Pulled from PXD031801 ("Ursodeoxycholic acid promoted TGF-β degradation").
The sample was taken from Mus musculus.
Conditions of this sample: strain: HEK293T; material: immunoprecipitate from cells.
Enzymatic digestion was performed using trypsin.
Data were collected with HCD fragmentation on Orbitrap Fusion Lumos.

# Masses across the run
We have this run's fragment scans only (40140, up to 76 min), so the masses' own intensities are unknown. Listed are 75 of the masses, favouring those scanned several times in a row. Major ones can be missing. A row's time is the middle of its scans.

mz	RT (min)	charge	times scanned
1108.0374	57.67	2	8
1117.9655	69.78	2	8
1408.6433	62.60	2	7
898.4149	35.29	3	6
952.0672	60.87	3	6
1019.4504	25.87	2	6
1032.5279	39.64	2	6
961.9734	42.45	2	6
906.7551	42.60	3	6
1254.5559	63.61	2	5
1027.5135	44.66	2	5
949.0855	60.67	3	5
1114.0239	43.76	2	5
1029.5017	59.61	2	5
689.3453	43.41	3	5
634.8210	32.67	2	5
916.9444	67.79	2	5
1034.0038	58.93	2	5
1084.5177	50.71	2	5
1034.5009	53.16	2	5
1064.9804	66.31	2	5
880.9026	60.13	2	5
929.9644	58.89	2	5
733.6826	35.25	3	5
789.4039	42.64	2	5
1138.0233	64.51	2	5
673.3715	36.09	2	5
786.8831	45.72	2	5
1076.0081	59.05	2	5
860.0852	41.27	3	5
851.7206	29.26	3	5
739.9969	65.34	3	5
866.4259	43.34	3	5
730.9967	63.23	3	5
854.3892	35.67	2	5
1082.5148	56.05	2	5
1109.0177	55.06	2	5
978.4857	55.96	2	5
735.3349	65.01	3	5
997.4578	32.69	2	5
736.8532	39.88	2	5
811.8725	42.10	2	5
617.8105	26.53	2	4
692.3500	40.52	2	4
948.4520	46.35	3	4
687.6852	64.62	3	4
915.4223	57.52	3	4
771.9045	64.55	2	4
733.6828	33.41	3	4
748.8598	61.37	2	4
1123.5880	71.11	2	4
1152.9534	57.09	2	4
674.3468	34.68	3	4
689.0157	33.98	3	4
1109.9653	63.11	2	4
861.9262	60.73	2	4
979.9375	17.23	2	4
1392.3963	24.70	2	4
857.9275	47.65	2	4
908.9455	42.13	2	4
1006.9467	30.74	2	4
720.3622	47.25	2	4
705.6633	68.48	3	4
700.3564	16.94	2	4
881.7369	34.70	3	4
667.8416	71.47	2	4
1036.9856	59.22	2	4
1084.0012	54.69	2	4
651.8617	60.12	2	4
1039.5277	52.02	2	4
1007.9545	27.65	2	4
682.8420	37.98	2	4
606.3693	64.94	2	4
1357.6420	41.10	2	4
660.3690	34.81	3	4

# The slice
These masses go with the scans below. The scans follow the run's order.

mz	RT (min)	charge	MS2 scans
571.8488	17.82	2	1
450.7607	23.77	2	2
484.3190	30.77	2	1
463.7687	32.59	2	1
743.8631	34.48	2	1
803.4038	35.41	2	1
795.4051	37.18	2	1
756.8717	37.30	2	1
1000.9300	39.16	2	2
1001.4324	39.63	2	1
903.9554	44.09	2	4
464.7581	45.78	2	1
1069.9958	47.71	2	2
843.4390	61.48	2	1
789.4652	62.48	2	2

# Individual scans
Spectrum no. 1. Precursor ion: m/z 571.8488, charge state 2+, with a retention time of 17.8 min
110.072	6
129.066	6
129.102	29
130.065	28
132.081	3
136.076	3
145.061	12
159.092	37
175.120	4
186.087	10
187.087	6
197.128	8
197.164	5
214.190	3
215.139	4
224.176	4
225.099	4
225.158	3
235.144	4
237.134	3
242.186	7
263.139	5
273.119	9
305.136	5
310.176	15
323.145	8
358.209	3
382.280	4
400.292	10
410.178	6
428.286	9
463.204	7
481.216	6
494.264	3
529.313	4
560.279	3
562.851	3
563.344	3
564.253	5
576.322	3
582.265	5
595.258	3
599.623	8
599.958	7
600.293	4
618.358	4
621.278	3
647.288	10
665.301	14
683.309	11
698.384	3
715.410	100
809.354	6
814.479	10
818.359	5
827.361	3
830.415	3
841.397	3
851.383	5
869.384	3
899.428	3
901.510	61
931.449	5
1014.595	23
Proposed peptides:
- KLSVPASVVSR (99%)
Annotation: 175.120 y1 | 197.128 internal VP | 214.190 a2 | 224.176 b2-H2O | 225.158 b2-NH3 | 242.186 b2 | 358.209 y7++ | 400.292 a4 | 428.286 b4 | 529.313 y5-H2O | 618.358 y6 | 698.384 y7-NH3 | 715.410 y7 | 814.479 y8 | 901.510 y9 | 1014.595 y10

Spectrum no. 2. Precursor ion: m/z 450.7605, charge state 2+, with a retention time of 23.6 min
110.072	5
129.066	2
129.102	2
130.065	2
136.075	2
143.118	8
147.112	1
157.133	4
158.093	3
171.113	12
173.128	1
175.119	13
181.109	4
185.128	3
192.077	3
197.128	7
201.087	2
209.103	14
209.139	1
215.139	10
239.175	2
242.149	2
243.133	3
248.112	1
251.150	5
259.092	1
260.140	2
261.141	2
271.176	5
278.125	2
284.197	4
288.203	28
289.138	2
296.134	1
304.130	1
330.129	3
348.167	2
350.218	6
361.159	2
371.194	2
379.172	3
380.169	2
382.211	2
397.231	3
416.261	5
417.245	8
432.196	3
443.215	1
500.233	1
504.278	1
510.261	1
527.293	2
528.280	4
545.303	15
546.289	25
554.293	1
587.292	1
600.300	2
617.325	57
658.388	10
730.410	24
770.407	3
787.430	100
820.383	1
Proposed peptides:
- IGLAEEIR (99%)
Annotation: 143.118 a2 | 157.133 internal LA-CO | 158.093 y1-NH3 | 171.113 b2 | 175.119 y1 | 185.128 internal LA | 201.087 internal AE | 215.139 internal EI-CO | 242.149 internal GLA | 243.133 internal EI | 259.092 internal EE | 271.176 y2-NH3 | 284.197 b3 | 288.203 y2 | 330.129 internal AEE | 371.194 internal GLAE | 417.245 y3 | 443.215 internal LAEE | 528.280 y4-H2O | 546.289 y4 | 600.300 y5-NH3 | 617.325 y5 | 730.410 y6 | 770.407 y7-NH3 | 787.430 y7

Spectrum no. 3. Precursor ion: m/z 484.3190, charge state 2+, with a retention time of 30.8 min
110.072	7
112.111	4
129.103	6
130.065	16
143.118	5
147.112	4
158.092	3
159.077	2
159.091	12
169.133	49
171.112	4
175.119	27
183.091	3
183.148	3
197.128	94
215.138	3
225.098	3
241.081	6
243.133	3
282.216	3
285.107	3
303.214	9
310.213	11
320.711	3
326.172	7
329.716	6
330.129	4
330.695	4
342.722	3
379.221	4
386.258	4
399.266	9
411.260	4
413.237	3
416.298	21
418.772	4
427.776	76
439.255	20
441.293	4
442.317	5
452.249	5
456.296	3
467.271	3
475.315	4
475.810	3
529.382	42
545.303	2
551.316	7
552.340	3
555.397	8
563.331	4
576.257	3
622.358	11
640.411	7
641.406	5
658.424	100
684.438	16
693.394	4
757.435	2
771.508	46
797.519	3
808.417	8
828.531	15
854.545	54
Proposed peptides:
- (+26.02)-IGIEIIKR (50%)
Annotation: 112.111 a1 | 143.118 internal GI-CO | 158.092 y1-NH3 | 169.133 a2 | 171.112 internal GI | 175.119 y1 | 197.128 b2 | 215.138 internal IE-CO | 243.133 internal IE | 282.216 a3 | 303.214 y2 | 310.213 b3 | 320.711 y5-H2O++ | 329.716 y5++ | 386.258 y6++ | 411.260 a4 | 413.237 internal GIEI | 416.298 y3 | 439.255 b4 | 475.315 precursor-H2O++ | 475.810 precursor-NH3++ | 529.382 y4 | 552.340 b5 | 640.411 y5-H2O | 658.424 y5 | 771.508 y6 | 828.531 y7

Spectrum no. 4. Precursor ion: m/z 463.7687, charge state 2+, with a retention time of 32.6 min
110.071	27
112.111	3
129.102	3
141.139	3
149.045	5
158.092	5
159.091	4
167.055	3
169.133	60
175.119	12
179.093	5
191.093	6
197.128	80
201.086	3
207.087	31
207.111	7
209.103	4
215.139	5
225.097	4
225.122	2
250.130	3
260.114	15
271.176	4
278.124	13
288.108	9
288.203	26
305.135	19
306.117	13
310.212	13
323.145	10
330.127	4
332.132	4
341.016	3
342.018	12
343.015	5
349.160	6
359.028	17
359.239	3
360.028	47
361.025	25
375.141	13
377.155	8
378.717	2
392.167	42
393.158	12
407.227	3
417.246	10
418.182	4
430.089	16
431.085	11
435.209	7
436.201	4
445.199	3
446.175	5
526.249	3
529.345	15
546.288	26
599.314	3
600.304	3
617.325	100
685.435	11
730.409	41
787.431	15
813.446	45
Relative to scan 2, the neutral mass is about 26.02 Da heavier. Recurring here: scan 2's y1, y2, y3, y4, y5, y6 and y7. Moved by the same mass: that scan's b2 to 197.128, b3 to 310.212.
Proposed peptides:
- (+26.02)-IGLAEEIR (65%)
Annotation: 112.111 a1 | 158.092 y1-NH3 | 169.133 a2 | 175.119 y1 | 197.128 b2 | 201.086 internal AE | 271.176 y2-NH3 | 288.203 y2 | 310.212 b3 | 330.127 internal AEE | 417.246 y3 | 546.288 y4 | 599.314 y5-H2O | 600.304 y5-NH3 | 617.325 y5 | 730.409 y6 | 787.431 y7

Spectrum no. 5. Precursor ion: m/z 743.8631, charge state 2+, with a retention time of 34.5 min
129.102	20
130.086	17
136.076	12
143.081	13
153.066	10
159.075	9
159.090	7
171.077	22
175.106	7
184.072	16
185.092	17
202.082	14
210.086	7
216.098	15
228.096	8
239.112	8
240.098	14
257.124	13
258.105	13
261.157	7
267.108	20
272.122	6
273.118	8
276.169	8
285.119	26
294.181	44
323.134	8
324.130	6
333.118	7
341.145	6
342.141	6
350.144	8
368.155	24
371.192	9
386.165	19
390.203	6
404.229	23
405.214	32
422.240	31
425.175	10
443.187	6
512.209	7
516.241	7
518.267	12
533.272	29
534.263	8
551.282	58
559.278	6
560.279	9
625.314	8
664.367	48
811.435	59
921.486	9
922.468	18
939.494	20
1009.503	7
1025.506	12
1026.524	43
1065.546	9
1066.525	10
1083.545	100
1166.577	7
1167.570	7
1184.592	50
Proposed peptides:
- GGSTTGSQFLEQFK (99%)
Annotation: 129.102 y1-H2O | 130.086 y1-NH3 | 159.075 internal TG | 184.072 b3-H2O | 202.082 b3 | 216.098 internal SQ | 261.157 internal FL | 273.118 internal GSQ | 276.169 y2-H2O | 285.119 b4-H2O | 294.181 y2 | 371.192 internal LEQ | 386.165 b5-H2O | 390.203 internal FLE | 404.229 y3-H2O | 405.214 y3-NH3 | 422.240 y3 | 443.187 b6-H2O | 533.272 y4-H2O | 551.282 y4 | 664.367 y5 | 811.435 y6 | 921.486 y7-H2O | 922.468 y7-NH3 | 939.494 y7 | 1009.503 y8-NH3 | 1026.524 y8 | 1066.525 y9-NH3 | 1083.545 y9 | 1166.577 y10-H2O | 1167.570 y10-NH3 | 1184.592 y10

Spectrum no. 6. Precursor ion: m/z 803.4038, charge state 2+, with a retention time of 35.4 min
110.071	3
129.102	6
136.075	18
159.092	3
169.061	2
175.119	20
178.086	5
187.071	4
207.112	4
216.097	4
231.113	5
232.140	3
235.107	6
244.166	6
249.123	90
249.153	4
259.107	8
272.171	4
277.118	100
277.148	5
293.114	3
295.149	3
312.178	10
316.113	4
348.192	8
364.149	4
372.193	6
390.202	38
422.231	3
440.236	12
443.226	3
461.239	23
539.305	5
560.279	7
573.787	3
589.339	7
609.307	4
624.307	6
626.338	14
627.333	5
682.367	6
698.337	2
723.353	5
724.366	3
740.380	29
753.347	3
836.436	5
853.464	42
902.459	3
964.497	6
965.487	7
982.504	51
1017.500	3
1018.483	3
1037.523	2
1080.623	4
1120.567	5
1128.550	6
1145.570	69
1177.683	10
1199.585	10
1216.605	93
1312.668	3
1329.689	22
Proposed peptides:
- (+42.01)-AYIAYELNSVQHR (85%)
Annotation: 110.071 imm. H | 136.075 imm. Y | 175.119 y1 | 207.112 internal AY-CO | 235.107 internal AY | 249.123 a2 | 259.107 b2-H2O | 277.118 b2 | 293.114 internal YE | 295.149 y2-NH3 | 312.178 y2 | 348.192 internal YIA | 364.149 internal AYE | 372.193 b3-H2O | 390.202 b3 | 440.236 y3 | 443.226 b4-H2O | 461.239 b4 | 539.305 y4 | 609.307 y5-NH3 | 624.307 b5 | 626.338 y5 | 723.353 y6-NH3 | 740.380 y6 | 753.347 b6 | 836.436 y7-NH3 | 853.464 y7 | 964.497 y8-H2O | 965.487 y8-NH3 | 982.504 y8 | 1128.550 y9-NH3 | 1145.570 y9 | 1199.585 y10-NH3 | 1216.605 y10 | 1312.668 y11-NH3 | 1329.689 y11

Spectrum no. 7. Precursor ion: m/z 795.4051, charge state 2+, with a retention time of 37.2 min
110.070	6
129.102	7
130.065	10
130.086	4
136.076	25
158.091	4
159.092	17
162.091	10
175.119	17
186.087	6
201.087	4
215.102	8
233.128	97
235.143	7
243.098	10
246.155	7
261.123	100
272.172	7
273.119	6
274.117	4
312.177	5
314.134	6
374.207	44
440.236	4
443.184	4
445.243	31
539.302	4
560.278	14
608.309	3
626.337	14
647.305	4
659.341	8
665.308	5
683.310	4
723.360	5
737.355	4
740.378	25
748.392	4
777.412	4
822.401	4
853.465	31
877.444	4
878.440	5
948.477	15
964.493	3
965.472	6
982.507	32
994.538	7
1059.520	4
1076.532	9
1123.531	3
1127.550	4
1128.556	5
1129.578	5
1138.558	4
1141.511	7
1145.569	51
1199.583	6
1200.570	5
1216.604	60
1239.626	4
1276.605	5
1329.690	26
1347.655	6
Relative to scan 6, the neutral mass is about 16.00 Da lighter. Shared peaks include scan 6's y4, y5, y6, y7, y8, y9, y10 and y11. Shifted by that mass: scan 6's b2 to 261.123, b3 to 374.207, b4 to 445.243, b5 to 608.309, b6 to 737.355.
Proposed peptides:
- (+26.02)-AYIAYELNSVQHR (85%)
Annotation: 110.070 imm. H | 136.076 imm. Y | 158.091 y1-NH3 | 175.119 y1 | 233.128 a2 | 261.123 b2 | 312.177 y2 | 374.207 b3 | 440.236 y3 | 445.243 b4 | 539.302 y4 | 608.309 b5 | 626.337 y5 | 723.360 y6-NH3 | 737.355 b6 | 740.378 y6 | 853.465 y7 | 965.472 y8-NH3 | 982.507 y8 | 1127.550 y9-H2O | 1145.569 y9 | 1199.583 y10-NH3 | 1216.604 y10 | 1329.690 y11

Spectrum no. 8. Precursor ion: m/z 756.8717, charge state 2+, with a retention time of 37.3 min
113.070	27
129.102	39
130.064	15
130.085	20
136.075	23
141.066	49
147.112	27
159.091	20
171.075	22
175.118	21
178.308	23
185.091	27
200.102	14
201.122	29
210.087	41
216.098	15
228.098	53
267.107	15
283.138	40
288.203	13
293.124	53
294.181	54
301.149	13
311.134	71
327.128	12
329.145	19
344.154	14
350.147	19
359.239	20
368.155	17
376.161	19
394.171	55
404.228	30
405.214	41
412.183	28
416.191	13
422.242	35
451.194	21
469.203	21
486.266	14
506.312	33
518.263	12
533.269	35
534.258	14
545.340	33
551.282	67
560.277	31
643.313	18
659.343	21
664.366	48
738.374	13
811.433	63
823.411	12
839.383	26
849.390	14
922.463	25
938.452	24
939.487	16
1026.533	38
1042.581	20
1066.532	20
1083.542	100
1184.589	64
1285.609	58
Compared with scan 5, the neutral mass is about 26.02 Da heavier. Recurring here: scan 5's y3, y4, y5, y6, y7, y8, y9 and y10. Shifted by that mass: that scan's b3 to 228.098.
Proposed peptides:
- (+26.02)-GGSTTGSQFLEQFK (90%)
Annotation: 113.070 a2 | 129.102 y1-H2O | 130.085 y1-NH3 | 141.066 b2 | 147.112 y1 | 200.102 a3 | 210.087 b3-H2O | 216.098 internal SQ | 228.098 b3 | 294.181 y2 | 301.149 a4 | 311.134 b4-H2O | 329.145 b4 | 404.228 y3-H2O | 405.214 y3-NH3 | 412.183 b5-H2O | 422.242 y3 | 469.203 b6-H2O | 518.263 internal QFLE | 533.269 y4-H2O | 534.258 y4-NH3 | 551.282 y4 | 643.313 y11++ | 664.366 y5 | 811.433 y6 | 849.390 b9 | 922.463 y7-NH3 | 939.487 y7 | 1026.533 y8 | 1066.532 y9-NH3 | 1083.542 y9 | 1184.589 y10

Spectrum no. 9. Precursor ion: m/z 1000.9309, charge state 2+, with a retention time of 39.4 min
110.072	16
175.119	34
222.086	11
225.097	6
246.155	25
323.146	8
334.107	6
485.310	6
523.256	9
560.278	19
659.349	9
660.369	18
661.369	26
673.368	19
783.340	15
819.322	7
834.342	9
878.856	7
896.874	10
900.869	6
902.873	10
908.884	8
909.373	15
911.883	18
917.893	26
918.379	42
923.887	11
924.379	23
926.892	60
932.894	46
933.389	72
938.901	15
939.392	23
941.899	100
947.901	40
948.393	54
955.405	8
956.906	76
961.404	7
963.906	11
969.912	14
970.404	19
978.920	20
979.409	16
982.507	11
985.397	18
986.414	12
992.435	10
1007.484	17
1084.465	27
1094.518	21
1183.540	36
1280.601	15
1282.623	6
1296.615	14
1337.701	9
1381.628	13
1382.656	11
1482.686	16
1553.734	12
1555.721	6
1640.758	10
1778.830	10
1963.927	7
Proposed peptides:
- TDMDNQIVVSDYAQMDR (90%)
Annotation: 175.119 y1 | 783.340 y6 | 941.899 y16-NH3++ | 985.397 y8 | 1084.465 y9 | 1183.540 y10 | 1296.615 y11

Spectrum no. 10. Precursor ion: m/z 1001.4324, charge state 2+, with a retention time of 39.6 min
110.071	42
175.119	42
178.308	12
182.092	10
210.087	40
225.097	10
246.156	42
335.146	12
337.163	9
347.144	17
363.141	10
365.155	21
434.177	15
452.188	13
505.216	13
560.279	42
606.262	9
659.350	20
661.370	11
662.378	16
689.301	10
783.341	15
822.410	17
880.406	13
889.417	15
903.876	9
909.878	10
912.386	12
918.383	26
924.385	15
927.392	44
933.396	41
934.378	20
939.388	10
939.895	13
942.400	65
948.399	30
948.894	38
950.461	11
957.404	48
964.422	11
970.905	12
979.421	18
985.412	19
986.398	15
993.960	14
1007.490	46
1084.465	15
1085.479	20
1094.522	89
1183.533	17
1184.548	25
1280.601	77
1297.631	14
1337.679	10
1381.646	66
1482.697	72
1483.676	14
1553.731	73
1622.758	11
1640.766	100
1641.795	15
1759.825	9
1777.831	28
Compared with scan 9, this peptide measures about 1.00 Da heavier. Recurring here: that scan's y1, y6, y9 and y10.
Proposed peptides:
- TDMDN(+0.98)QIVVSDYAQMDR (70%)
- TDMDNQ(+0.98)IVVSDYAQMDR (10%)
Annotation (best match): 175.119 y1 | 783.341 y6 | 918.383 b8 | 942.400 y16-NH3++ | 1084.465 y9 | 1183.533 y10

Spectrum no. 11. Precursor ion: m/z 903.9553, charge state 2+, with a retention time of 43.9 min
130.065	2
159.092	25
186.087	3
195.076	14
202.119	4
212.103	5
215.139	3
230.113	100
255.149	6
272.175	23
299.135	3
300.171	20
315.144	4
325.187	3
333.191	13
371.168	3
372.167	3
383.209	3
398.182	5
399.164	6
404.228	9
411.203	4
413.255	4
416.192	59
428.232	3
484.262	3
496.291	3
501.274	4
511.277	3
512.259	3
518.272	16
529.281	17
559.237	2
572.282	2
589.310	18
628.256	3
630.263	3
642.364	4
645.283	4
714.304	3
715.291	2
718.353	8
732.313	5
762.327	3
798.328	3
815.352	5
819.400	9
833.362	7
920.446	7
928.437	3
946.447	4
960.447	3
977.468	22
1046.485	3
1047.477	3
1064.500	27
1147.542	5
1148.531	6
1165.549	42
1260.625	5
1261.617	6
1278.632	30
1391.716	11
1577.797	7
Proposed peptides: not identified

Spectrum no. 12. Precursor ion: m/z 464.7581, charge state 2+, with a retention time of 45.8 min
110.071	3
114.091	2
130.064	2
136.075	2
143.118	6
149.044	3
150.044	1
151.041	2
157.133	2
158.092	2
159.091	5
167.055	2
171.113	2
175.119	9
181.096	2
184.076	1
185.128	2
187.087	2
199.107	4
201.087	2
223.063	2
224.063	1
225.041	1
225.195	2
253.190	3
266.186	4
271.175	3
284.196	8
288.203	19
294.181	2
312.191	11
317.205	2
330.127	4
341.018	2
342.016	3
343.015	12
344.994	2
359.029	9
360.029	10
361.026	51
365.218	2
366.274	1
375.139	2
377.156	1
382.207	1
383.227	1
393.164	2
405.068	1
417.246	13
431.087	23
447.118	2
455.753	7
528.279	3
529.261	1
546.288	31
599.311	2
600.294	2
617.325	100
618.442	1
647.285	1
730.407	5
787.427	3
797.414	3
Relative to scan 2, the neutral mass is about 28.00 Da heavier. Shared peaks include scan 2's y1, y2, y3, y4, y5, y6 and y7. Moved by the same mass: scan 2's b2 to 199.107, b3 to 312.191.
Proposed peptides:
- (+27.99)-IGLAEEIR (90%)
Annotation: 114.091 a1 | 157.133 internal LA-CO | 158.092 y1-NH3 | 171.113 a2 | 175.119 y1 | 181.096 b2-H2O | 185.128 internal LA | 199.107 b2 | 201.087 internal AE | 271.175 y2-NH3 | 284.196 a3 | 288.203 y2 | 294.181 b3-H2O | 312.191 b3 | 330.127 internal AEE | 365.218 b4-H2O | 383.227 b4 | 417.246 y3 | 455.753 precursor-H2O++ | 528.279 y4-H2O | 529.261 y4-NH3 | 546.288 y4 | 599.311 y5-H2O | 600.294 y5-NH3 | 617.325 y5 | 730.407 y6 | 787.427 y7

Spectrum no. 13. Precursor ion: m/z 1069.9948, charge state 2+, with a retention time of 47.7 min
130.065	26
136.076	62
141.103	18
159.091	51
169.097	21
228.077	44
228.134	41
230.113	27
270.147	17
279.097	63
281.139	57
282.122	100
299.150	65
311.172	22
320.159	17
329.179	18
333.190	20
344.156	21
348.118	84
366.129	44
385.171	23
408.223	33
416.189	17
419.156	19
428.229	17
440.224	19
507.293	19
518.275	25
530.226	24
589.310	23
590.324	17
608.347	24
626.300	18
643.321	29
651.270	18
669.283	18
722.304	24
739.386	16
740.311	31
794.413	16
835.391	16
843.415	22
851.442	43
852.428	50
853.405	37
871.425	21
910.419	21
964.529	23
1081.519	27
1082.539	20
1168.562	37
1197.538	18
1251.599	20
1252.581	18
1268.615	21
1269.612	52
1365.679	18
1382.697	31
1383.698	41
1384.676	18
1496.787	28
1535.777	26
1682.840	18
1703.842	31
Proposed peptides: unassigned

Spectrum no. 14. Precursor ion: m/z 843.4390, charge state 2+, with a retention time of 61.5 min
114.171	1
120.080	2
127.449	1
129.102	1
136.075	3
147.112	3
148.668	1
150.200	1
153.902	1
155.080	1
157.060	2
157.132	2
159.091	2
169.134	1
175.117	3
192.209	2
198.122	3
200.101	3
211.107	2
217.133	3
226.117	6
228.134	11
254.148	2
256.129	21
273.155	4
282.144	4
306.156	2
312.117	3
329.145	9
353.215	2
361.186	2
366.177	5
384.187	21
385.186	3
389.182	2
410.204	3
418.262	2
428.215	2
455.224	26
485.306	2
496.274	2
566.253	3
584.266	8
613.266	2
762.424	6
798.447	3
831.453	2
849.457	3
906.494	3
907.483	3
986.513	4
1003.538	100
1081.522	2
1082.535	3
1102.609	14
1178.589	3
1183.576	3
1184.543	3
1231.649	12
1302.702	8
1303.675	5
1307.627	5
Proposed peptides:
- (+27.99)-QVQAEVPGSPIFVMR (90%)
Annotation: 120.080 imm. F | 155.080 internal PG | 157.060 b1 | 175.117 y1 | 200.101 internal QA | 228.134 a2 | 254.148 internal VPG | 256.129 b2 | 306.156 y2 | 329.145 internal QAE | 366.177 b3-H2O | 384.187 b3 | 428.215 internal VQAE | 455.224 b4 | 566.253 b5-H2O | 584.266 b5 | 762.424 y6 | 831.453 y7-H2O | 849.457 y7 | 906.494 y8 | 986.513 y9-NH3 | 1003.538 y9 | 1102.609 y10 | 1231.649 y11 | 1302.702 y12

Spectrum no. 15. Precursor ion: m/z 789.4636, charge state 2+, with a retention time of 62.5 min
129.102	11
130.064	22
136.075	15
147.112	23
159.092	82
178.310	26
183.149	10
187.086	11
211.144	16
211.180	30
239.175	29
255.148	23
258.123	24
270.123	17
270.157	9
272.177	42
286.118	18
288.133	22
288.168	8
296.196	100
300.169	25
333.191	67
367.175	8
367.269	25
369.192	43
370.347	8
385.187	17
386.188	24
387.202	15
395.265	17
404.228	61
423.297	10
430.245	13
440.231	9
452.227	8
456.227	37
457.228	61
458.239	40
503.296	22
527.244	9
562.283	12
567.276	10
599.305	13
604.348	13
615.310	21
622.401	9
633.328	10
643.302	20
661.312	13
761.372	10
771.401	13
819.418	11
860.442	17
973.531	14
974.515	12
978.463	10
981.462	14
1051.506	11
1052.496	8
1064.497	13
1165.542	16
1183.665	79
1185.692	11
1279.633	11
Proposed peptides:
- (+26.02)-VLGVPIIVQASQAEK (85%)
Annotation: 129.102 y1-H2O | 147.112 y1 | 211.180 a2 | 239.175 b2 | 296.196 b3 | 367.269 a4 | 395.265 b4 | 423.297 internal VPII | 562.283 y5 | 615.310 y6-H2O | 761.372 y7 | 860.442 y8 | 973.531 y9 | 1183.665 y11

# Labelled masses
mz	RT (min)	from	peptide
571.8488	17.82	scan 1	KLSVPASVVSR
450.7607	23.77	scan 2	IGLAEEIR
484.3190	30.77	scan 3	(+26.02)-IGIEIIKR (only a guess)
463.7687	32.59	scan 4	(+26.02)-IGLAEEIR (uncertain)
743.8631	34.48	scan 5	GGSTTGSQFLEQFK
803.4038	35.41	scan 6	(+42.01)-AYIAYELNSVQHR
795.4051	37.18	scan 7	(+26.02)-AYIAYELNSVQHR
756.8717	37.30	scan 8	(+26.02)-GGSTTGSQFLEQFK
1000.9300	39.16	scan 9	TDMDNQIVVSDYAQMDR
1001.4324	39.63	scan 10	TDMDN(+0.98)QIVVSDYAQMDR (uncertain)
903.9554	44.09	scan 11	no label
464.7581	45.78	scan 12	(+27.99)-IGLAEEIR
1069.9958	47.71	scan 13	no label
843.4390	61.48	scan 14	(+27.99)-QVQAEVPGSPIFVMR
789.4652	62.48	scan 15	(+26.02)-VLGVPIIVQASQAEK